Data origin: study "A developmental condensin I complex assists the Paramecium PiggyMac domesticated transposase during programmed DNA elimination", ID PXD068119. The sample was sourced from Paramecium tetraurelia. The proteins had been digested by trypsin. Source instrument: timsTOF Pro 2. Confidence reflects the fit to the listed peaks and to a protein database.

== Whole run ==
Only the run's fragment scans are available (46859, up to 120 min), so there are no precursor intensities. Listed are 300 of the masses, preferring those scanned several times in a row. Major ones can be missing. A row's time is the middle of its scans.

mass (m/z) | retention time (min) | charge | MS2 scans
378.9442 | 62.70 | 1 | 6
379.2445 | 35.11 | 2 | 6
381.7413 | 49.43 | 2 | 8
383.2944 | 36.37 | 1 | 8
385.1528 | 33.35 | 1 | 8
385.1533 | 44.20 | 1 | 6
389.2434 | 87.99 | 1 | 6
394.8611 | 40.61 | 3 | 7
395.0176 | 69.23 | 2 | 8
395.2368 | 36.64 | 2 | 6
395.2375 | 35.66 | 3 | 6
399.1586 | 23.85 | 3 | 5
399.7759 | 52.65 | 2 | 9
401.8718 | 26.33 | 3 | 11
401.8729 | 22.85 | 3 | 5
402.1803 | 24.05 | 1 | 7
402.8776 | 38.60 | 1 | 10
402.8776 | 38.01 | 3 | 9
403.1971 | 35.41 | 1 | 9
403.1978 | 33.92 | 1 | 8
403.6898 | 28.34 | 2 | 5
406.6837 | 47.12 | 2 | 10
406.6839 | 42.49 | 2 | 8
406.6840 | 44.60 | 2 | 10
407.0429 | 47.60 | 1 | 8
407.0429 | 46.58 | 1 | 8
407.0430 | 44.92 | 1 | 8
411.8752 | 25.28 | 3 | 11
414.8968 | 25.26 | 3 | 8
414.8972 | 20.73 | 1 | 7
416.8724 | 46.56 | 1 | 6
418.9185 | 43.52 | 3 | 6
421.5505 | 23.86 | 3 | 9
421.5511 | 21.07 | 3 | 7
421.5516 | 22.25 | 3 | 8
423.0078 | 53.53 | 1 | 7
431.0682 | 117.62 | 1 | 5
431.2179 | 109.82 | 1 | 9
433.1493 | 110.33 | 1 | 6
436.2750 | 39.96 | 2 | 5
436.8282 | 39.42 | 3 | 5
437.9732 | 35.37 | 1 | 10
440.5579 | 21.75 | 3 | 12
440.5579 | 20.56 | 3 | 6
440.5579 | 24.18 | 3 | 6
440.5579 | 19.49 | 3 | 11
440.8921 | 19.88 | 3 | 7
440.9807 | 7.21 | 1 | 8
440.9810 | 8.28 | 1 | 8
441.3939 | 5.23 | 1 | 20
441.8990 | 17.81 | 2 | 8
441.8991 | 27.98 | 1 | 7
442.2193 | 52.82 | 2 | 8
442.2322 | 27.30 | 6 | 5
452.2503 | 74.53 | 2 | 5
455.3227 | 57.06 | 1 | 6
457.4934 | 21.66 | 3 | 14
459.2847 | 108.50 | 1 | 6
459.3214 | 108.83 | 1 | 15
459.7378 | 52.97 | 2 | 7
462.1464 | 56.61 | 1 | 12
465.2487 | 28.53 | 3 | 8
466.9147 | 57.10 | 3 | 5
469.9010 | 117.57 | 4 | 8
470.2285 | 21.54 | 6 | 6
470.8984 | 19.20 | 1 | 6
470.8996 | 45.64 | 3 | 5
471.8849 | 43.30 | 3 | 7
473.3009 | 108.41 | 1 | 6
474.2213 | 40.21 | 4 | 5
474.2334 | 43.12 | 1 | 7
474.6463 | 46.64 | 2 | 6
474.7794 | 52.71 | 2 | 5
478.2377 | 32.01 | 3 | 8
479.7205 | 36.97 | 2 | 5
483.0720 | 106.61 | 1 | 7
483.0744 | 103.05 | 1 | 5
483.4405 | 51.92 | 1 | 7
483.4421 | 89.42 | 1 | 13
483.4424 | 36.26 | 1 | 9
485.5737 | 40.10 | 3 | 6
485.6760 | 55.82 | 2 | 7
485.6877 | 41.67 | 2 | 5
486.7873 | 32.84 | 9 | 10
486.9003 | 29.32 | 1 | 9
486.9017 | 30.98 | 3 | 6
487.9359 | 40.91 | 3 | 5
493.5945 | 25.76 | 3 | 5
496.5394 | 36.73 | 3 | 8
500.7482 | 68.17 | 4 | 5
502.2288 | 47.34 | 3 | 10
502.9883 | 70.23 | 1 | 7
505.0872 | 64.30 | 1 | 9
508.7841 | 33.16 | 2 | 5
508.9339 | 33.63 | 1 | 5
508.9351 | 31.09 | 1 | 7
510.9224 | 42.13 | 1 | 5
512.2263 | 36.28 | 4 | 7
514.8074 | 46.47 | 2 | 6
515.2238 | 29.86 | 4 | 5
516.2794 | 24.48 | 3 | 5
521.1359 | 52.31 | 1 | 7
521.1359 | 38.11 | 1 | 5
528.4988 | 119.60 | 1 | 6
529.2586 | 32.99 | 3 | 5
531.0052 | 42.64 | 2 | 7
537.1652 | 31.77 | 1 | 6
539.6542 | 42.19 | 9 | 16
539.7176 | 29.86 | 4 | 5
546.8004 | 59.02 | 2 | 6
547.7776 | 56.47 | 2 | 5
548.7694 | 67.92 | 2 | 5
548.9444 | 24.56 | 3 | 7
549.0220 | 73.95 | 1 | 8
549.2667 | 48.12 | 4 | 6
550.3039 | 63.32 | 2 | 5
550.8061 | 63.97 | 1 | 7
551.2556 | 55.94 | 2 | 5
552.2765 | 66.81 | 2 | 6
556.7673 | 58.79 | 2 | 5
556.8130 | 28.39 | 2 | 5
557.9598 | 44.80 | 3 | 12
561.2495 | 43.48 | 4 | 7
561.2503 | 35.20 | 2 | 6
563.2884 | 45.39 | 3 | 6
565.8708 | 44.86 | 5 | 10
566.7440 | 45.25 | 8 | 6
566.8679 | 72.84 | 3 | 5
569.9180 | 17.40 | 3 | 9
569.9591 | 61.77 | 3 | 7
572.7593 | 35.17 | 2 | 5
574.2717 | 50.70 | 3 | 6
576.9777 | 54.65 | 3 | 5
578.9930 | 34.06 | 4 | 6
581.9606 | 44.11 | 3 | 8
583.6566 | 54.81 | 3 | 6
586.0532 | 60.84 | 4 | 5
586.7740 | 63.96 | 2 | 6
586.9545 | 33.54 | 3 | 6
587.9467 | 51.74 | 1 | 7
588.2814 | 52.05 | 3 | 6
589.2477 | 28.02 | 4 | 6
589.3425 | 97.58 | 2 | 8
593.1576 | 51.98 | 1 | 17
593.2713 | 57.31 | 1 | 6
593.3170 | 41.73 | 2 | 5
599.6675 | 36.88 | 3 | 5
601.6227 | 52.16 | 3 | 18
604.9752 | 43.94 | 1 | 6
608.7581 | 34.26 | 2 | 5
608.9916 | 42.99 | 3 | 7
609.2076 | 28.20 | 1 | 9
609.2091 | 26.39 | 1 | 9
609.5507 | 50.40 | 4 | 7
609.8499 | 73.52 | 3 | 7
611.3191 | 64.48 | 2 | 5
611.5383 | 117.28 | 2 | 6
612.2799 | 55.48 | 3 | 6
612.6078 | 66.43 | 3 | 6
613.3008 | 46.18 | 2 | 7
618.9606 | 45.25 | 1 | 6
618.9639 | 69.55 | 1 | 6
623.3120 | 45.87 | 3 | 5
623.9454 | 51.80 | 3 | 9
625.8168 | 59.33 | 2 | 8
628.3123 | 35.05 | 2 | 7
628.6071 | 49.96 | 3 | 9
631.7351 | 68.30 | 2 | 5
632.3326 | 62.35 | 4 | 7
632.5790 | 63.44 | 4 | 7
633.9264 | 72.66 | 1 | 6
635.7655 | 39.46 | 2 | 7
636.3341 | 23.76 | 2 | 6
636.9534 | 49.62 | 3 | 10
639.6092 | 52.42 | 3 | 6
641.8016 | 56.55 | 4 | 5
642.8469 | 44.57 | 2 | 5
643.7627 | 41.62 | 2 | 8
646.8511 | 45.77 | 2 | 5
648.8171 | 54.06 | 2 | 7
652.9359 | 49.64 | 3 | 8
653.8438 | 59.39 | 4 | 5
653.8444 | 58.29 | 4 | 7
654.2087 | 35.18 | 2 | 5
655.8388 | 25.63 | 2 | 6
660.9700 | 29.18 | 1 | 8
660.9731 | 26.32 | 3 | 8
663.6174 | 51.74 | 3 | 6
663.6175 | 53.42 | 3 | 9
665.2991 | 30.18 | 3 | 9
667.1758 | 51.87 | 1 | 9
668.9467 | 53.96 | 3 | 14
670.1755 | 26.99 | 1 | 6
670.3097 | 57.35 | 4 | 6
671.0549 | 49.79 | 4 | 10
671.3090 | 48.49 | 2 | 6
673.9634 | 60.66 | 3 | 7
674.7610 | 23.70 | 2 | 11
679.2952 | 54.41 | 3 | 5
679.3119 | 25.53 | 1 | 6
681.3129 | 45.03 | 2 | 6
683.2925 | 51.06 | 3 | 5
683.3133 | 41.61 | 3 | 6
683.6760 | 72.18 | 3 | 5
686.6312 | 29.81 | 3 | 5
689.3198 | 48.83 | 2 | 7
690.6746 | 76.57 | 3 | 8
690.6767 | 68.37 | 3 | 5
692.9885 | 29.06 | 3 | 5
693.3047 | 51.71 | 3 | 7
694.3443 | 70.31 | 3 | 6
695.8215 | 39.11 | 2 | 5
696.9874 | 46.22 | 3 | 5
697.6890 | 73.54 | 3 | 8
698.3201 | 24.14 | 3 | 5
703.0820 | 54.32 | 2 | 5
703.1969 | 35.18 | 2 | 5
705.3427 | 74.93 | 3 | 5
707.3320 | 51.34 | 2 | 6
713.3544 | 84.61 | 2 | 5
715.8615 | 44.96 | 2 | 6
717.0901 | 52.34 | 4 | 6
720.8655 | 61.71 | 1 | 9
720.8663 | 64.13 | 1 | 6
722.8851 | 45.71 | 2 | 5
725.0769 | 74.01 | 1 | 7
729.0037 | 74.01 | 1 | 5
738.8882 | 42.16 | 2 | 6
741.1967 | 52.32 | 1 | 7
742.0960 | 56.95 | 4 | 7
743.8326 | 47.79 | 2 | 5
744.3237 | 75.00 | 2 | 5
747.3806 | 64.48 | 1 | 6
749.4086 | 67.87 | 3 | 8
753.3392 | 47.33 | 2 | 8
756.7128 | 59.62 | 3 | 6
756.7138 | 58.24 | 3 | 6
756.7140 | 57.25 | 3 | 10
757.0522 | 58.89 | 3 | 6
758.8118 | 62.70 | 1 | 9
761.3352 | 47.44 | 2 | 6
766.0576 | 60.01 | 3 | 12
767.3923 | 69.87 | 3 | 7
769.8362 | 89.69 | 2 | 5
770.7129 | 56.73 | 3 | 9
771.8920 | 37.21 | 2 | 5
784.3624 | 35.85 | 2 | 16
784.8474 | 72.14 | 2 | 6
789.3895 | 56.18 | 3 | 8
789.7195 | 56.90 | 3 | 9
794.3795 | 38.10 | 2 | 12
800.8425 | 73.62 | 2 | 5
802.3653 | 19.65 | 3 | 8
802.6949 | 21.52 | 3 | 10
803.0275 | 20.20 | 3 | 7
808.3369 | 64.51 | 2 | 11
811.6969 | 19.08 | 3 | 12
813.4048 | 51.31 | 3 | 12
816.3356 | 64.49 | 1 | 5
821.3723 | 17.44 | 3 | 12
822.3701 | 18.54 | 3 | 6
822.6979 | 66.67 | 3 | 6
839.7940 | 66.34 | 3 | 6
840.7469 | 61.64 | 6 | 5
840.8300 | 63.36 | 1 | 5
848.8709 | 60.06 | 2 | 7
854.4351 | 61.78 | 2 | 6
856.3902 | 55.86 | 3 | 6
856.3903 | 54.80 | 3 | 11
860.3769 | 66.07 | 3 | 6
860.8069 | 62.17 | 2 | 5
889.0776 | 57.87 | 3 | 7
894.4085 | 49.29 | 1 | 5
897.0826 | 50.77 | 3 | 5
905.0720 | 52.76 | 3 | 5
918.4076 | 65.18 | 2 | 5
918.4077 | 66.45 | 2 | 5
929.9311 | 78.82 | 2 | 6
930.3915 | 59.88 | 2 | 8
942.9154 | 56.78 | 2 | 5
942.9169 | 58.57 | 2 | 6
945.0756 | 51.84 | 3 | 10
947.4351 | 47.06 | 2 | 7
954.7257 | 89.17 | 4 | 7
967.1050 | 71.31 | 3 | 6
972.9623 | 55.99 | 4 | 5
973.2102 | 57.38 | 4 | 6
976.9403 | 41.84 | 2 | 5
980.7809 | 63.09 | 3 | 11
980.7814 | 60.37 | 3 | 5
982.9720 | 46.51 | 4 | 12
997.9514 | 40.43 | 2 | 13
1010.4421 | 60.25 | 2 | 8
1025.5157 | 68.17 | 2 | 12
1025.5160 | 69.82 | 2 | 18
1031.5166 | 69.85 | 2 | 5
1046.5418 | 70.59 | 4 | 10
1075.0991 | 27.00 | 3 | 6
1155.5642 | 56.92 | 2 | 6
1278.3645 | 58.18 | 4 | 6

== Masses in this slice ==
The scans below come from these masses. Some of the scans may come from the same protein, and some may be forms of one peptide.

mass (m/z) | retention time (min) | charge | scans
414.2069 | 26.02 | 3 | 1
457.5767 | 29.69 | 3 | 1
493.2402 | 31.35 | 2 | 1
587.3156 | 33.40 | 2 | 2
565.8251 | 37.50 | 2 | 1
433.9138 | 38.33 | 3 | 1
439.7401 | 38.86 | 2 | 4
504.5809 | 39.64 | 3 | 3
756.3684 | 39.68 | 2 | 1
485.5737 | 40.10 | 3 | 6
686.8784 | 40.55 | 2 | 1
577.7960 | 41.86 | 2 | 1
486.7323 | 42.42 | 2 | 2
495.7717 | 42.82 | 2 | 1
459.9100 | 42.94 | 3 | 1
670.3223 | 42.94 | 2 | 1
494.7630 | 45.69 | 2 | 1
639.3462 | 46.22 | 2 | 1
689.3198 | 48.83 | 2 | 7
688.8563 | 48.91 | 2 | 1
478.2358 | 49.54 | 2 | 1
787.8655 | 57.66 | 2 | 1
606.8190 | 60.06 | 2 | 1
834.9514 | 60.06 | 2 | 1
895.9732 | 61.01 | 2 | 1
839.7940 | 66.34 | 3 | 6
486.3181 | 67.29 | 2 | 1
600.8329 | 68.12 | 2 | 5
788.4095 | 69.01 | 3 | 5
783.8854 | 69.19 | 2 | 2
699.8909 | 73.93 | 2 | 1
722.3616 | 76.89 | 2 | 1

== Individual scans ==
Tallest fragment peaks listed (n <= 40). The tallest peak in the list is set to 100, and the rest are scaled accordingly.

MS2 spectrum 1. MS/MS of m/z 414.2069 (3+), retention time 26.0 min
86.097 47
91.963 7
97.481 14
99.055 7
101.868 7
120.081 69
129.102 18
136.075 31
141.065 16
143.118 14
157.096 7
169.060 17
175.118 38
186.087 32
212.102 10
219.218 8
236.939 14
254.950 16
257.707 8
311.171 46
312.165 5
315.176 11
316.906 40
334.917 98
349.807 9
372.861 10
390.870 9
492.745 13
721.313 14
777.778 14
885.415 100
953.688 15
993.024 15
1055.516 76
Sequence: ANAVFDEYRR 0.99
Peak assignments:
ion	m/z
y1 +R	175.12
y4++ +EYR	312.17
y6 +FD	885.42
y7++ +V	492.75
y8 +A	1055.52
b2 +AN	186.09
y5-NH3	721.31
b2-NH3	169.06
Imm-F	120.08
Imm-Y	136.08

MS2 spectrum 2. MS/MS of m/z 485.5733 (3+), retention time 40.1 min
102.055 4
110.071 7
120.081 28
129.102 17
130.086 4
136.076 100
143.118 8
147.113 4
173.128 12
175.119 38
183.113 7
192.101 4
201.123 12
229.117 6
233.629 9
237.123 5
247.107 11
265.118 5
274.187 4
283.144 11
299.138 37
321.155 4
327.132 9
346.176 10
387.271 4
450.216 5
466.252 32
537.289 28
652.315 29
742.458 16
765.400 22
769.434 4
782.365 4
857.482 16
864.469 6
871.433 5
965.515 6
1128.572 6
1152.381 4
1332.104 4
Sequence: YYYTVIDAPGHR 0.99
Peak assignments:
ion	m/z
y1 +R	175.12
y4 +PGH	466.25
y4++	233.63
y5 +A	537.29
y6 +D	652.32
y7 +I	765.40
y8 +V	864.47
y9 +T	965.52
y10 +Y	1128.57
b2 +YY	327.13
a2	299.14
int. TV-CO	173.13
int. TV-H2O	183.11
int. TV	201.12
int. ID	229.12
int. YT-CO	237.12
int. YT-H2O	247.11
int. YT	265.12
Imm-H	110.07
Imm-Y	136.08

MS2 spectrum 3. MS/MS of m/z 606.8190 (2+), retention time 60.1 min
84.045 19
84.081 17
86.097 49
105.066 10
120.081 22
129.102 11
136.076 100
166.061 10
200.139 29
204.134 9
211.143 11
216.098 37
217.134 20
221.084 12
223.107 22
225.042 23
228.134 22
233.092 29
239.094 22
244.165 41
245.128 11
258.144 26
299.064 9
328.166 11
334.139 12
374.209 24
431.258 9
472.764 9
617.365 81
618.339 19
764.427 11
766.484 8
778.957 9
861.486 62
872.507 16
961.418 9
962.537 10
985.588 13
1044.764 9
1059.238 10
Sequence: YSTPFPLYPK 0.99
Peak assignments:
ion	m/z
y2 +PK	244.17
y5 +PLY	617.37
y6 +F	764.43
y7 +P	861.49
y8 +T	962.54
y1-H2O	129.10
y6-NH3++	374.21
y8-H2O++	472.76
b2-H2O	233.09
b3-H2O	334.14
a2	223.11
int. PL	211.14
int. PF-CO	217.13
int. PF	245.13
Imm-K-NH3	84.08
Imm-L/I	86.10
Imm-F	120.08
Imm-Y	136.08

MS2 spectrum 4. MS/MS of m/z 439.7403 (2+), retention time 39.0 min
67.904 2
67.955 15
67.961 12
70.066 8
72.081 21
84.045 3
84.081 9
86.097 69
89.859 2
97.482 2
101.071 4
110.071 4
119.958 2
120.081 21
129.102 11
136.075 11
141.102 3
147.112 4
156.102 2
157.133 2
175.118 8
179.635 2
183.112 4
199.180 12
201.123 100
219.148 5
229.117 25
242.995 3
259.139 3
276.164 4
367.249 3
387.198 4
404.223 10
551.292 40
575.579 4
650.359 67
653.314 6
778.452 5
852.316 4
Sequence: DIVFQTR 0.99
Peak assignments:
ion	m/z
y1 +R	175.12
y2 +T	276.16
y3 +Q	404.22
y4 +F	551.29
y5 +V	650.36
b2 +DI	229.12
y2-NH3	259.14
y3-NH3	387.20
a2	201.12
Imm-V	72.08
Imm-Q-NH3	84.05
Imm-L/I	86.10
Imm-Q	101.07
Imm-F	120.08

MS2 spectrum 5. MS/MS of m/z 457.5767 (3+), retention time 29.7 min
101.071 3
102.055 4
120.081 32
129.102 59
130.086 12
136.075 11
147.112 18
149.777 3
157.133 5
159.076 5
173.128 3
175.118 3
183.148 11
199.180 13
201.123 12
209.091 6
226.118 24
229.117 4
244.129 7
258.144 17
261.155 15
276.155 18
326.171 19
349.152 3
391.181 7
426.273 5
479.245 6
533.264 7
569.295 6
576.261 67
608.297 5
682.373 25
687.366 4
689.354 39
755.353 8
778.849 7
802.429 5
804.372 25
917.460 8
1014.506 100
Sequence: IDKPLDIGQDEK 0.99
Peak assignments:
ion	m/z
y1 +K	147.11
y2 +E	276.16
y3 +D	391.18
y5 +GQ	576.26
y7 +DI	804.37
y8 +L	917.46
y9 +P	1014.51
b2 +ID	229.12
b6	682.37
y1-H2O	129.10
y1-NH3	130.09
y2-H2O	258.14
a2	201.12
int. DK	244.13
int. PLD	326.17
Imm-Q	101.07
Imm-E	102.06

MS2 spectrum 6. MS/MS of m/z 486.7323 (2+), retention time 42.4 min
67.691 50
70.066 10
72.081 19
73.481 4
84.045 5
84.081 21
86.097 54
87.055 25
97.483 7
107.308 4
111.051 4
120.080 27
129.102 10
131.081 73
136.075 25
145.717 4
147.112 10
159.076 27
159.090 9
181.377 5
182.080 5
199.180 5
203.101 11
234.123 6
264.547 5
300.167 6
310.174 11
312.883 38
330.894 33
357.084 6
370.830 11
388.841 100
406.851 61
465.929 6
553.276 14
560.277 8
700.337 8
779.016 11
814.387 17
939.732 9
Sequence: SANFGWYK 0.99
Peak assignments:
ion	m/z
y1 +K	147.11
y2 +Y	310.17
y4 +GW	553.28
y5 +F	700.34
y6 +N	814.39
b2 +SA	159.08
y1-H2O	129.10
a2	131.08
Imm-K-NH3	84.08
Imm-N	87.06
Imm-F	120.08
Imm-Y	136.08
Imm-W	159.09

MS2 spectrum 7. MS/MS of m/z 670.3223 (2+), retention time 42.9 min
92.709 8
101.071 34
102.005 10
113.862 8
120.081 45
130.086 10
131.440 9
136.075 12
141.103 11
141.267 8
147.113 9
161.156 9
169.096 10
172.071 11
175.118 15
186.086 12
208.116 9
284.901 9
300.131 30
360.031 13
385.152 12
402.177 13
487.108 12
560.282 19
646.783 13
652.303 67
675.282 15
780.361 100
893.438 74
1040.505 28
Sequence: GNQFIQSEFNR 0.99
Peak assignments:
ion	m/z
y1 +R	175.12
y5	652.30
y6 +Q	780.36
y7 +I	893.44
y8 +F	1040.51
b2 +GN	172.07
b3 +Q	300.13
b5 +FI	560.28
Imm-Q	101.07
Imm-F	120.08

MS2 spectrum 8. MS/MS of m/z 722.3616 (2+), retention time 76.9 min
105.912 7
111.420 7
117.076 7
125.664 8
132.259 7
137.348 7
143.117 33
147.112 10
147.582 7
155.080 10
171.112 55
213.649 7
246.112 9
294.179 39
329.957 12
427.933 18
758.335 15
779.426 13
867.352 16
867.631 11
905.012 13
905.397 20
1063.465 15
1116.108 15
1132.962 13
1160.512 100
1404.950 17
Sequence: AVLPGTFFDSDFK 0.99
Peak assignments:
ion	m/z
y1 +K	147.11
y2 +F	294.18
y6	758.34
y7 +F	905.40
y9 +GT	1063.47
y10 +P	1160.51
b2 +AV	171.11
a2	143.12
int. PG	155.08

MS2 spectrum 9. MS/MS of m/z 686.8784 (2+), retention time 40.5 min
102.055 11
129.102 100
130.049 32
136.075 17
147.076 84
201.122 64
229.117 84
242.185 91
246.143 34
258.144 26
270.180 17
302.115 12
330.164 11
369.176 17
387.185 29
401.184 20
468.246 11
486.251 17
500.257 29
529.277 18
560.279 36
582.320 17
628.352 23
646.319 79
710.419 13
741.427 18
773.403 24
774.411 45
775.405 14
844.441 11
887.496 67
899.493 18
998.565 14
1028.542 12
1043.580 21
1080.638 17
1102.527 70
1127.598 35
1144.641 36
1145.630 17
Sequence: VETGVLKPGM[Oxidation]VVQ 0.95
Peak assignments:
ion	m/z
y1 +Q	147.08
y2 +V	246.14
y6	646.32
y7 +K	774.41
y8 +L	887.50
y10 +GV	1043.58
y11 +T	1144.64
b2 +VE	229.12
b3 +T	330.16
b4 +G	387.19
b5 +V	486.25
b10	1028.54
b11 +V	1127.60
y1-NH3	130.05
y6-CH4SO	582.32
y7-CH4SO	710.42
y11-CH4SO	1080.64
b4-H2O	369.18
b5-H2O	468.25
a2	201.12
int. LK	242.19
int. TGV	258.14
int. GVL	270.18
int. PGM[Oxidation]	302.12
int. PGM[Oxidation]V	401.18
Imm-E	102.06

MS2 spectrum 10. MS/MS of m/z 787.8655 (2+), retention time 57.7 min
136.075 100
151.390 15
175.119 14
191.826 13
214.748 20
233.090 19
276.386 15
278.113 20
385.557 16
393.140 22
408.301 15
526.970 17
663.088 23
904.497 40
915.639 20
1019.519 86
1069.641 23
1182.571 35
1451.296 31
Sequence: YNDYDFQNINIR 0.90
Peak assignments:
ion	m/z
y1 +R	175.12
y7	904.50
y8 +D	1019.52
y9 +Y	1182.57
b2 +YN	278.11
b3 +D	393.14
Imm-Y	136.08

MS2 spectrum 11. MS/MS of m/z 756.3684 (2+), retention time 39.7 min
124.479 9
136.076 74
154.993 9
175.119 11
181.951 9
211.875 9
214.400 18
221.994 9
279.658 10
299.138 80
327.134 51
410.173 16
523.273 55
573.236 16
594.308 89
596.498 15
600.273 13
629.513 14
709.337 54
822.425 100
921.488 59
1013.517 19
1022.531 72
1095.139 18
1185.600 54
Against scan 2, the neutral mass is about 57.02 Da heavier. The peaks in common include scan 2's b2 and y1. Shifted by that mass: scan 2's y4 to 523.27, y5 to 594.31, y6 to 709.34, y7 to 822.43, y8 to 921.49.
Sequence: YYYTVIDAPGH[Carbamidomethyl]R 0.70
Peak assignments:
ion	m/z
y1 +R	175.12
y4 +PGH[Carbamidomethyl]	523.27
y5 +A	594.31
y6 +D	709.34
y7 +I	822.43
y8 +V	921.49
y9 +T	1022.53
y10 +Y	1185.60
b2 +YY	327.13
b4-H2O	573.24
a2	299.14
Imm-Y	136.08

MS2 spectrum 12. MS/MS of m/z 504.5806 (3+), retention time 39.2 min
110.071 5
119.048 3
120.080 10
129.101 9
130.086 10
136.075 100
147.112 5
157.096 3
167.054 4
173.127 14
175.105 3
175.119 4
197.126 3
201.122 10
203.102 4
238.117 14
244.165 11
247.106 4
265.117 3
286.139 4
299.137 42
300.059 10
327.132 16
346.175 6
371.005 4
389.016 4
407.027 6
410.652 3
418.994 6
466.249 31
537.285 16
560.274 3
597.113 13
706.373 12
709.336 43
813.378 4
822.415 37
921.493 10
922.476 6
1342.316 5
Compared with scan 2, this peptide measures about 57.02 Da heavier. Recurring here: scan 2's b2, y1, y4 and y5. Moved by the same mass: scan 2's y6 to 709.34, y7 to 822.42, y8 to 921.49.
Sequence: YYYTVID[Carbamidomethyl]APGHR 0.90
Peak assignments:
ion	m/z
y1 +R	175.12
y4 +PGH	466.25
y5 +A	537.29
y6 +D[Carbamidomethyl]	709.34
y7 +I	822.42
y8 +V	921.49
b2 +YY	327.13
a2	299.14
int. TV-CO	173.13
int. TV	201.12
int. YT-H2O	247.11
int. YT	265.12
int. ID[Carbamidomethyl]	286.14
Imm-H	110.07
Imm-Y	136.08

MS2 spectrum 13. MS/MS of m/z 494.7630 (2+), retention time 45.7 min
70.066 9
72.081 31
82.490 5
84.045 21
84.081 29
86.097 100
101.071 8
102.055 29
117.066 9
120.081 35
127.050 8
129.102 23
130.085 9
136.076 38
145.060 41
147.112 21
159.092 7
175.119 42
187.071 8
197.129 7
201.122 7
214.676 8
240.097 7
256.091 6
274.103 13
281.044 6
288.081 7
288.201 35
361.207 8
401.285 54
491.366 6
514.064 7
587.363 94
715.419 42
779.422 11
Sequence: SGEQWLIR 0.95
Peak assignments:
ion	m/z
y1 +R	175.12
y2 +I	288.20
y3 +L	401.29
y4 +W	587.36
y5 +Q	715.42
b2 +SG	145.06
b3 +E	274.10
b2-H2O	127.05
b3-H2O	256.09
a2	117.07
int. GE	187.07
Imm-E-H2O	84.05
Imm-L/I	86.10
Imm-Q	101.07
Imm-E	102.06
Imm-W	159.09

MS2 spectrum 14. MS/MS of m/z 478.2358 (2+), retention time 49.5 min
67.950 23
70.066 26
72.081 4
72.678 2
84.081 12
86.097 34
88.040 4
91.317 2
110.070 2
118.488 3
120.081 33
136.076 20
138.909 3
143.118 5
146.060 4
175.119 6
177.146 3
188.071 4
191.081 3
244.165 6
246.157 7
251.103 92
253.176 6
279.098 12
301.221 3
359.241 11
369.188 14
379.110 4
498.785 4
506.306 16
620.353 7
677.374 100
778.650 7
Sequence: DYGNFLAR 0.99
Peak assignments:
ion	m/z
y1 +R	175.12
y2 +A	246.16
y3 +L	359.24
y4 +F	506.31
y5 +N	620.35
y6 +G	677.37
b2 +DY	279.10
a1	88.04
a2	251.10
Imm-L/I	86.10
Imm-F	120.08
Imm-Y	136.08

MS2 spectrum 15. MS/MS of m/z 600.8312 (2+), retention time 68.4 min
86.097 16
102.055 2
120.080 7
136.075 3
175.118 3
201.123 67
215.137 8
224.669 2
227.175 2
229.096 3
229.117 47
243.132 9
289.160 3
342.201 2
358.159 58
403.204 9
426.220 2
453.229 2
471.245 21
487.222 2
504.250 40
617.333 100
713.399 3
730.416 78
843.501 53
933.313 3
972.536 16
Sequence: DLELLLTNNR 0.99
Peak assignments:
ion	m/z
y1 +R	175.12
y2 +N	289.16
y3 +N	403.20
y4 +T	504.25
y5 +L	617.33
y6 +L	730.42
y7 +L	843.50
y8 +E	972.54
b2 +DL	229.12
b3 +E	358.16
b4 +L	471.25
y4-NH3	487.22
b4-H2O	453.23
a2	201.12
int. LT	215.14
int. LL	227.18
int. LE	243.13
Imm-L/I	86.10
Imm-E	102.06

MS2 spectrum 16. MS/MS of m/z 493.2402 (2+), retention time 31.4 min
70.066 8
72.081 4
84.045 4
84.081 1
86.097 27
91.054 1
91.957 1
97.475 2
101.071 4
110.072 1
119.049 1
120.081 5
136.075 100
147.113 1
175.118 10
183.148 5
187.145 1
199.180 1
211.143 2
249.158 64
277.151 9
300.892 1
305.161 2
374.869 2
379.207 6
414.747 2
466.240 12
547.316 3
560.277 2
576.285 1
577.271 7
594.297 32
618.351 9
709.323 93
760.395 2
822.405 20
Sequence: YLDQSGFR 0.99
Peak assignments:
ion	m/z
y1 +R	175.12
y3 +GF	379.21
y4 +S	466.24
y5 +Q	594.30
y6 +D	709.32
y7 +L	822.41
b2 +YL	277.15
y2-NH3	305.16
y5-H2O	576.29
y5-NH3	577.27
a2	249.16
Imm-Q-NH3	84.05
Imm-L/I	86.10
Imm-Q	101.07
Imm-F	120.08
Imm-Y	136.08

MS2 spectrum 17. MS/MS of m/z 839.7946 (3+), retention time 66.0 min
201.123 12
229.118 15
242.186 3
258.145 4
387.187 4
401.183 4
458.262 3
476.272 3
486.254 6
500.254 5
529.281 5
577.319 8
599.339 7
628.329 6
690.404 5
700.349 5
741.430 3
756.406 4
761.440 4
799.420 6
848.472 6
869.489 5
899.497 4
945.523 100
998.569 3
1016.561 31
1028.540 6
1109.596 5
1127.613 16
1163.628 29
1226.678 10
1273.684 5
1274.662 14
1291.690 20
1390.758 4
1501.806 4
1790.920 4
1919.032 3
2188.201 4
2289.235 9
Relative to scan 9, this peptide measures about 1144.62 Da heavier. Shared peaks include scan 9's b2, b4, b5, b10 and b11. Shifted by that mass: that scan's y1 to 1291.69 (y12 here), y2 to 1390.76 (y13 here), y6 to 1790.92 (y17 here), y7 to 1919.03 (y18 here), y10 to 2188.20 (y21 here).
Sequence: VETGVLKPGM[Oxidation]VVQFAPSAITTEVK 0.95
Peak assignments:
ion	m/z
y4	476.27
y5 +T	577.32
y6 +I	690.40
y7 +A	761.44
y8 +S	848.47
y9 +P	945.52
y10 +A	1016.56
y11 +F	1163.63
y12 +Q	1291.69
y13 +V	1390.76
y17	1790.92
y18 +K	1919.03
y21 +GVL	2188.20
y22 +T	2289.24
b2 +VE	229.12
b4 +TG	387.19
b5 +V	486.25
b6 +L	599.34
b10	1028.54
b11 +V	1127.61
b12 +V	1226.68
b14 +QF	1501.81
y4-H2O	458.26
y12-H2O	1273.68
y12-NH3	1274.66
b11-H2O	1109.60
a2	201.12
int. LK	242.19
int. TGV	258.15
int. PGM[Oxidation]V	401.18
int. PGM[Oxidation]VV	500.25

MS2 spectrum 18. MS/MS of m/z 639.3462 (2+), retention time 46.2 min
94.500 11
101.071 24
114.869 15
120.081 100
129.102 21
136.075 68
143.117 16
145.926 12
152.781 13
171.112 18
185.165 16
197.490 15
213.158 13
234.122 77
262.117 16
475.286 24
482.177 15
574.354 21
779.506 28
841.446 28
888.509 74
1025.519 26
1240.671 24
Sequence: NFQSLNVSQIK 0.90
Peak assignments:
ion	m/z
y4	475.29
y5 +V	574.35
y8 +SLN	888.51
b2 +NF	262.12
y1-H2O	129.10
a2	234.12
Imm-Q	101.07
Imm-F	120.08

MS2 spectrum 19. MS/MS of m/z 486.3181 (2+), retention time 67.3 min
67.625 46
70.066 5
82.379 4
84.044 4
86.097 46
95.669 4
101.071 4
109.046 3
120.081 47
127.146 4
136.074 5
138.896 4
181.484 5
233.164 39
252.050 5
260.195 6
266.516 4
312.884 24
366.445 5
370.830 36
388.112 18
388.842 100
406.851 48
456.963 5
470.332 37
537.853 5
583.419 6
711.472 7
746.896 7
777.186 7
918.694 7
Sequence: FIQIPIIK 0.98
Peak assignments:
ion	m/z
y2 +IK	260.20
y4 +PI	470.33
y5 +I	583.42
y6 +Q	711.47
a2	233.16
Imm-P	70.07
Imm-Q-NH3	84.04
Imm-L/I	86.10
Imm-Q	101.07
Imm-F	120.08

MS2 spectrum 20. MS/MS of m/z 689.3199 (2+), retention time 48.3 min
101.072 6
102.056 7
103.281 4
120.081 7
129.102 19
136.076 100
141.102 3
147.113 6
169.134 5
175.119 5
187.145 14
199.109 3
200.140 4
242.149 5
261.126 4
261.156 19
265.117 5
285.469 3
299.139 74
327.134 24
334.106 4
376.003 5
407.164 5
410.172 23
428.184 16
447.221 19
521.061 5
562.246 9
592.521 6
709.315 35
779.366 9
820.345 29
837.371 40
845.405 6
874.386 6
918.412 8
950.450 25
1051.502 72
Sequence: YYTIQFDNDAK 0.70 / YYTIQFDGENK 0.20
Another sequence also explains some of the peaks.
Peak assignments (best match):
ion	m/z
y1 +K	147.11
y4 +NDA	447.22
y5 +D	562.25
y6 +F	709.32
y7 +Q	837.37
y8 +I	950.45
y9 +T	1051.50
b2 +YY	327.13
b3 +T	428.18
y1-H2O	129.10
y2-H2O	200.14
y7-NH3	820.35
b3-H2O	410.17
a2	299.14
int. IQ	242.15
int. YT	265.12
Imm-Q	101.07
Imm-F	120.08
Imm-Y	136.08

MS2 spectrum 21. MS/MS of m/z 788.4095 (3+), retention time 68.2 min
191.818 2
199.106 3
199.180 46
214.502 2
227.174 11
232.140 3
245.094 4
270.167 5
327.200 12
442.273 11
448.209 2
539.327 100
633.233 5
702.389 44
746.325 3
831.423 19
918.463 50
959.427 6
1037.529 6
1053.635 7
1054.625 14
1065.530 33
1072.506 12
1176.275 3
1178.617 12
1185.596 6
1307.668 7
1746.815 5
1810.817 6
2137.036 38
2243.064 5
Sequence: LIPTKPM[Oxidation]C[Carbamidomethyl]VEIFSEYPPLGR 0.99
Peak assignments:
ion	m/z
y2 +GR	232.14
y4 +PL	442.27
y5 +P	539.33
y5++	270.17
y6 +Y	702.39
y7 +E	831.42
y8 +S	918.46
y9 +F	1065.53
y10 +I	1178.62
y11 +E	1307.67
y18	2137.04
b2 +LI	227.17
b10	1185.60
a2	199.18
int. PT	199.11
int. PM[Oxidation]	245.09
int. PTK	327.20
int. PM[Oxidation]C[Carbamidomethyl]VE	633.23

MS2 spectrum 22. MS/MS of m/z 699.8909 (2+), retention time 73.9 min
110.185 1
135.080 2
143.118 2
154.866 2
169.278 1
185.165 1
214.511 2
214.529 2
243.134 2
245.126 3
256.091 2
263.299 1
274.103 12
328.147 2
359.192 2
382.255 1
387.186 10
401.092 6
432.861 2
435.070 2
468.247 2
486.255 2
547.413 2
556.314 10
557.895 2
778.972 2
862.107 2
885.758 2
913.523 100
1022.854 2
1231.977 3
Sequence: GSELVPFIPINGR 0.90
Peak assignments:
ion	m/z
y5	556.31
y8 +PFI	913.52
b3 +GSE	274.10
b4 +L	387.19
b5 +V	486.26
b3-H2O	256.09
b5-H2O	468.25
a4	359.19
int. EL	243.13
int. PF	245.13

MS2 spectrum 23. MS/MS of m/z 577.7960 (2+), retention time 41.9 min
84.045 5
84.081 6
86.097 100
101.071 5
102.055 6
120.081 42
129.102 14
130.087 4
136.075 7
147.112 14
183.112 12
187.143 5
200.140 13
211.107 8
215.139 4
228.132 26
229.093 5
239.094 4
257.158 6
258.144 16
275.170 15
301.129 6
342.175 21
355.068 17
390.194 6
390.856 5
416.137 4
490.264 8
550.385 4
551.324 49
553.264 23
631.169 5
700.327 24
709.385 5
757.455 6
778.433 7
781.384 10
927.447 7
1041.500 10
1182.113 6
Sequence: INNLFYDQK 0.99
Peak assignments:
ion	m/z
y1 +K	147.11
y2 +Q	275.17
y3 +D	390.19
y4 +Y	553.26
y5 +F	700.33
y7 +NL	927.45
y8 +N	1041.50
b2 +IN	228.13
b3 +N	342.18
y1-H2O	129.10
y1-NH3	130.09
y2-H2O	257.16
y2-NH3	258.14
b2-NH3	211.11
a2	200.14
int. NN	229.09
Imm-Q-NH3	84.05
Imm-K-NH3	84.08
Imm-L/I	86.10
Imm-Q	101.07
Imm-F	120.08
Imm-Y	136.08

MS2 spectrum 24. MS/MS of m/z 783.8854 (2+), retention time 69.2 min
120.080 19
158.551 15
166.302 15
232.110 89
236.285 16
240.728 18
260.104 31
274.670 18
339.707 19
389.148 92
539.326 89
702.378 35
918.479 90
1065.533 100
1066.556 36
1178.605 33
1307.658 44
Against scan 21, the neutral mass is about 796.45 Da lighter. The peaks in common include scan 21's y5, y8, y9, y10 and y11. Shifted by that mass: scan 21's b10 to 389.15 (b3 here).
Sequence: C[Carbamidomethyl]VEIFSEYPPLGR 0.90
Peak assignments:
ion	m/z
y5	539.33
y8 +SEY	918.48
y9 +F	1065.53
y10 +I	1178.61
y11 +E	1307.66
b2 +C[Carbamidomethyl]V	260.10
b3 +E	389.15
a2	232.11
Imm-F	120.08

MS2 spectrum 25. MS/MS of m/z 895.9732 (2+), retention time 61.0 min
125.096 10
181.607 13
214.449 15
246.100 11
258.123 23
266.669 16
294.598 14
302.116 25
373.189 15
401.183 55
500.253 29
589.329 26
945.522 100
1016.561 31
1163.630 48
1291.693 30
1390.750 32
Relative to scan 17, the neutral mass is about 726.43 Da lighter. Recurring here: scan 17's y9, y10, y11, y12 and y13. Shifted by that mass: scan 17's b10 to 302.12 (b3 here), b11 to 401.18 (b4 here), b12 to 500.25 (b5 here).
Sequence: PGM[Oxidation]VVQFAPSAITTEVK 0.85 / P[Oxidation]GMVVQFAPSAITTEVK 0.05
The site of the modification is ambiguous.
Peak assignments (best match):
ion	m/z
y9	945.52
y10 +A	1016.56
y11 +F	1163.63
y12 +Q	1291.69
y13 +V	1390.75
b3 +PGM[Oxidation]	302.12
b4 +V	401.18
b5 +V	500.25
a4	373.19

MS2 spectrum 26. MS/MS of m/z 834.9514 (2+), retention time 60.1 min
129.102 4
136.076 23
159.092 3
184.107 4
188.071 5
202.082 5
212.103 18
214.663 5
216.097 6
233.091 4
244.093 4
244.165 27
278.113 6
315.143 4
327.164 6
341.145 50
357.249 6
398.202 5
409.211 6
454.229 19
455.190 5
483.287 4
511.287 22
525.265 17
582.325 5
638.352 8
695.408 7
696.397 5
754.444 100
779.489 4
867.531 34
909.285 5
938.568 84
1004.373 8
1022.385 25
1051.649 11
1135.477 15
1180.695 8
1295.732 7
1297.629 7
Sequence: YNPNEIALPQTALPK 0.99
Peak assignments:
ion	m/z
y2 +PK	244.17
y3 +L	357.25
y7	754.44
y8 +L	867.53
y9 +A	938.57
y10 +I	1051.65
y11 +E	1180.70
y13++ +PN	696.40
b2 +YN	278.11
y1-H2O	129.10
int. NP-CO	184.11
int. NP	212.10
int. NE-CO	216.10
int. NE	244.09
int. PQT	327.16
int. PNE	341.15
int. PQTA	398.20
int. PNEI	454.23
int. NPNE	455.19
int. PQTAL	511.29
int. PNEIA	525.27
int. PNEIAL	638.35
Imm-Y	136.08

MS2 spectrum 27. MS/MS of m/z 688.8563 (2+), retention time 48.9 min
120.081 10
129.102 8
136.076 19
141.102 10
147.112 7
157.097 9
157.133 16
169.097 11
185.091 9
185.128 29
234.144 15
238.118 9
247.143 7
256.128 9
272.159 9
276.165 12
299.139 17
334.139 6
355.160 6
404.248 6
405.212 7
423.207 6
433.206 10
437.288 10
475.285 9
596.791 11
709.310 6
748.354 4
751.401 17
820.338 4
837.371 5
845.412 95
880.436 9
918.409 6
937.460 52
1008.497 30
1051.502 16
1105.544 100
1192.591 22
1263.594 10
Sequence: IASPAGEFEAGISK 0.99
Peak assignments:
ion	m/z
y1 +K	147.11
y2 +S	234.14
y4 +GI	404.25
y5 +A	475.29
y7 +FE	751.40
y8 +E	880.44
y9 +G	937.46
y10 +A	1008.50
y11 +P	1105.54
y12++ +S	596.79
b2 +IA	185.13
b3 +S	272.16
y1-H2O	129.10
a2	157.13
int. PA-CO	141.10
int. SP-CO	157.10
int. PA	169.10
int. SP	185.09
int. ASP-H2O	238.12
int. ASP	256.13
int. GEF	334.14
int. PAGE	355.16
Imm-F	120.08

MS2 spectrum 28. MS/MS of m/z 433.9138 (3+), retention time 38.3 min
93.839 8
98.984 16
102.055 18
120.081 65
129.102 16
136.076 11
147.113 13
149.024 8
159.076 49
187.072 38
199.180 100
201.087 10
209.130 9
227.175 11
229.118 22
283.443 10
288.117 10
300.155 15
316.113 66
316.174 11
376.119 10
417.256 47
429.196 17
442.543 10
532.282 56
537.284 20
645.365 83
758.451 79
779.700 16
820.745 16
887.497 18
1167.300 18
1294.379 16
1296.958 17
Sequence: IIDAEILDNRK 0.99
Peak assignments:
ion	m/z
y1 +K	147.11
y3 +NR	417.26
y3++	209.13
y4 +D	532.28
y5 +L	645.37
y6 +I	758.45
y7 +E	887.50
y9++ +DA	537.28
b2 +II	227.18
y1-H2O	129.10
a2	199.18
int. DA-CO	159.08
int. DA	187.07
int. AE	201.09
int. ID	229.12
int. IDA	300.16
int. DAE	316.11
int. IDAE	429.20
Imm-E	102.06

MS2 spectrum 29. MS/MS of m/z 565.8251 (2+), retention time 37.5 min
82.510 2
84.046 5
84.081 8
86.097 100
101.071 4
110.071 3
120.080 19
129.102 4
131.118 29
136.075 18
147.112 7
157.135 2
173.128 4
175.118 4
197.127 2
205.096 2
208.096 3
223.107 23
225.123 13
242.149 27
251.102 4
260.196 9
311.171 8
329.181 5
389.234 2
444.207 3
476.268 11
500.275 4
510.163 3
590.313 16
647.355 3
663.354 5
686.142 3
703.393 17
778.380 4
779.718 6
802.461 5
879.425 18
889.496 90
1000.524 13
Sequence: IQSVINSELK 0.99
Peak assignments:
ion	m/z
y1 +K	147.11
y2 +L	260.20
y3 +E	389.23
y4 +S	476.27
y5 +N	590.31
y6 +I	703.39
y7 +V	802.46
y8 +S	889.50
b2 +IQ	242.15
b3 +S	329.18
y1-H2O	129.10
y9-NH3	1000.52
y9-H2O++	500.28
b2-NH3	225.12
b3-H2O	311.17
int. INSE	444.21
Imm-K-NH3	84.08
Imm-L/I	86.10
Imm-Q	101.07

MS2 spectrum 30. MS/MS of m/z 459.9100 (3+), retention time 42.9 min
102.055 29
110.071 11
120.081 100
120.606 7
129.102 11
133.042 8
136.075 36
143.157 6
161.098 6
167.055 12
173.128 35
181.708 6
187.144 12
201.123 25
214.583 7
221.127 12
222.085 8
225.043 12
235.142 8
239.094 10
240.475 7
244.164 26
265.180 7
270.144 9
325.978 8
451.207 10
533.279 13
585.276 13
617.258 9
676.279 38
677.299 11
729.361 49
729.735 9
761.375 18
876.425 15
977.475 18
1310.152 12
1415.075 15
Sequence: LSSITFGGSFHPK 0.90
Peak assignments:
ion	m/z
y2 +PK	244.16
y7	729.36
y8 +F	876.43
y9 +T	977.48
b2 +LS	201.12
y1-H2O	129.10
b3-H2O	270.14
a2	173.13
Imm-H	110.07
Imm-F	120.08

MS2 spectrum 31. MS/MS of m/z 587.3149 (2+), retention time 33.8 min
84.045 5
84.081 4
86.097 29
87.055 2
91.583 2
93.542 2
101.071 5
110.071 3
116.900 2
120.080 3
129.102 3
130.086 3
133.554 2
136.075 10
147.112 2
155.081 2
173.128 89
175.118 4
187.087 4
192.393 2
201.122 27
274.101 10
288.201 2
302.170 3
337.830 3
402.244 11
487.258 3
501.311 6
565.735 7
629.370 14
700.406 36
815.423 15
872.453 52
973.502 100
Sequence: SITGDAQVNIR 0.99
Peak assignments:
ion	m/z
y1 +R	175.12
y2 +I	288.20
y3 +N	402.24
y4 +V	501.31
y5 +Q	629.37
y6 +A	700.41
y7 +D	815.42
y8 +G	872.45
y9 +T	973.50
y9++	487.26
b2 +SI	201.12
b3 +T	302.17
a2	173.13
int. TGD	274.10
Imm-Q-NH3	84.05
Imm-L/I	86.10
Imm-N	87.06
Imm-Q	101.07

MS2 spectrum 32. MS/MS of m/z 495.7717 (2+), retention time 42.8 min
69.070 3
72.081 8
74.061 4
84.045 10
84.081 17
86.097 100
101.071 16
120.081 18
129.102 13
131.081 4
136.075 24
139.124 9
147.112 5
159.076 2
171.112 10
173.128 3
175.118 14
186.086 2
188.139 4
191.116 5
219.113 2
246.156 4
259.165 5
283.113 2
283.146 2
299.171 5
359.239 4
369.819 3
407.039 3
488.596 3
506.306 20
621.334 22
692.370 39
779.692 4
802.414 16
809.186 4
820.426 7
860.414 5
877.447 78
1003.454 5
Sequence: IGQADFLAR 0.99
Peak assignments:
ion	m/z
y1 +R	175.12
y2 +A	246.16
y3 +L	359.24
y4 +F	506.31
y5 +D	621.33
y6 +A	692.37
y7 +Q	820.43
y8 +G	877.45
b2 +IG	171.11
b3 +Q	299.17
y7-H2O	802.41
int. GQ	186.09
Imm-Q-NH3	84.05
Imm-L/I	86.10
Imm-Q	101.07
Imm-F	120.08

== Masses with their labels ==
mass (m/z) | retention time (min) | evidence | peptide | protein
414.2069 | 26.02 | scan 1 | ANAVFDEYRR | F-actin-capping protein subunit beta (A0EDL6)
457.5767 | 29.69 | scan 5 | IDKPLDIGQDEK | F-actin-capping protein subunit beta (A0EDL6)
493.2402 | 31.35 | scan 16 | YLDQSGFR | 60S ribosomal protein L32 (A0DPG3)
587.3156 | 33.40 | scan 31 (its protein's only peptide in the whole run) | SITGDAQVNIR | Activator of Hsp90 ATPase AHSA1-like N-terminal domain-containing protein (A0BV56) (rests on one peptide)
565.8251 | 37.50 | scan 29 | IQSVINSELK | TDP2
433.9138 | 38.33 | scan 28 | IIDAEILDNRK | Major vault protein (A0BGP9)
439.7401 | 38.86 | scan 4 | DIVFQTR | F-actin-capping protein subunit beta (A0EDL6)
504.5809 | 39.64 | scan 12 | YYYTVID[Carbamidomethyl]APGHR | EF-1a
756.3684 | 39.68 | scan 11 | YYYTVIDAPGH[Carbamidomethyl]R (uncertain) | EF-1a, if the peptide is right
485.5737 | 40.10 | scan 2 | YYYTVIDAPGHR | EF-1a
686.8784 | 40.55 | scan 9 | VETGVLKPGM[Oxidation]VVQ | EF-1a
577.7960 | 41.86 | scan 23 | INNLFYDQK | Uncharacterized protein (A0C8N8)
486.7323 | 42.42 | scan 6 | SANFGWYK | EF-1a
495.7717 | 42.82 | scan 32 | IGQADFLAR | Uncharacterized protein (A0C8N8)
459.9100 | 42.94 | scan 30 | LSSITFGGSFHPK | TDP2
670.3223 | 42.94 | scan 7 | GNQFIQSEFNR | a variant or close relative of F-actin-capping protein subunit beta (A0EDL6)
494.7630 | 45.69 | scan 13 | SGEQWLIR | Major vault protein (A0BGP9)
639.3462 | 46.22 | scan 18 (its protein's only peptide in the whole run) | NFQSLNVSQIK | Uncharacterized protein (A0BDG9) (rests on one peptide)
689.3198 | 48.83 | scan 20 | YYTIQFDNDAK (uncertain) | a variant or close relative of Profilin (A0EH19), if the peptide is right
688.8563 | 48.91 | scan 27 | IASPAGEFEAGISK | EF-1a
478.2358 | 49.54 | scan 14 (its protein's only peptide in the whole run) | DYGNFLAR | Proteasome subunit beta (A0E6C6) (rests on one peptide)
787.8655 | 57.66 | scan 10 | YNDYDFQNINIR | TDP2
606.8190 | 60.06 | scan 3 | YSTPFPLYPK | a variant or close relative of Major vault protein (A0BGP9)
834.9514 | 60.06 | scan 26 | YNPNEIALPQTALPK | Uncharacterized protein (A0C8N8)
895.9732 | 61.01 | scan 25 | PGM[Oxidation]VVQFAPSAITTEVK (site uncertain) | EF-1a
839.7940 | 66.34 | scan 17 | VETGVLKPGM[Oxidation]VVQFAPSAITTEVK | EF-1a
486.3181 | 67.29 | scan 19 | FIQIPIIK | Thioesterase domain-containing protein (A0DUD1)
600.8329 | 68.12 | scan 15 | DLELLLTNNR | 60S ribosomal protein L32 (A0DPG3)
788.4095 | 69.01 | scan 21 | LIPTKPM[Oxidation]C[Carbamidomethyl]VEIFSEYPPLGR | EF-1a
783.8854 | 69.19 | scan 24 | C[Carbamidomethyl]VEIFSEYPPLGR | EF-1a
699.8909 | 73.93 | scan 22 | GSELVPFIPINGR | cysteine--tRNA ligase (A0CBE8)
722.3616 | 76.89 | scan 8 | AVLPGTFFDSDFK | Thioesterase domain-containing protein (A0DUD1)

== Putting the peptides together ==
- Scans 1, 4, 5 and 7: 4 peptides of F-actin-capping protein subunit beta (GSPATT00025727001, A0EDL6) or of its close relatives.
- Scans 2, 6, 9, 12, 17, 21, 24, 25 and 27: 8 peptides of Elongation factor 1-alpha (EF-1a, Q9U9C6). These scans cover residues 85-96, 116-129, 205-212, 255-278 and 392-411 of its 437 residues. Scan 11 may belong here too.
- Scans 3, 13 and 28: 3 peptides of Major vault protein (GSPATT00028751001, A0BGP9) or of its close relatives.
- Scans 8 and 19: 2 peptides of Thioesterase domain-containing protein (GSPATT00020320001, A0DUD1). These scans cover residues 13-20 and 146-158 of its 161 residues.
- Scans 10, 29 and 30: 3 peptides of Tyrosyl-DNA phosphodiesterase (TDP2, Q3SE74). These scans cover residues 171-183, 259-270 and 292-301 of its 521 residues.
- Scans 15 and 16: 2 peptides of 60S ribosomal protein L32 (GSPATT00019112001, A0DPG3). These scans cover residues 68-75 and 84-93 of its 136 residues.
- Scans 23, 26 and 32: 3 peptides of Uncharacterized protein (GSPATT00036290001, A0C8N8). These scans cover residues 62-70, 231-245 and 275-283 of its 490 residues.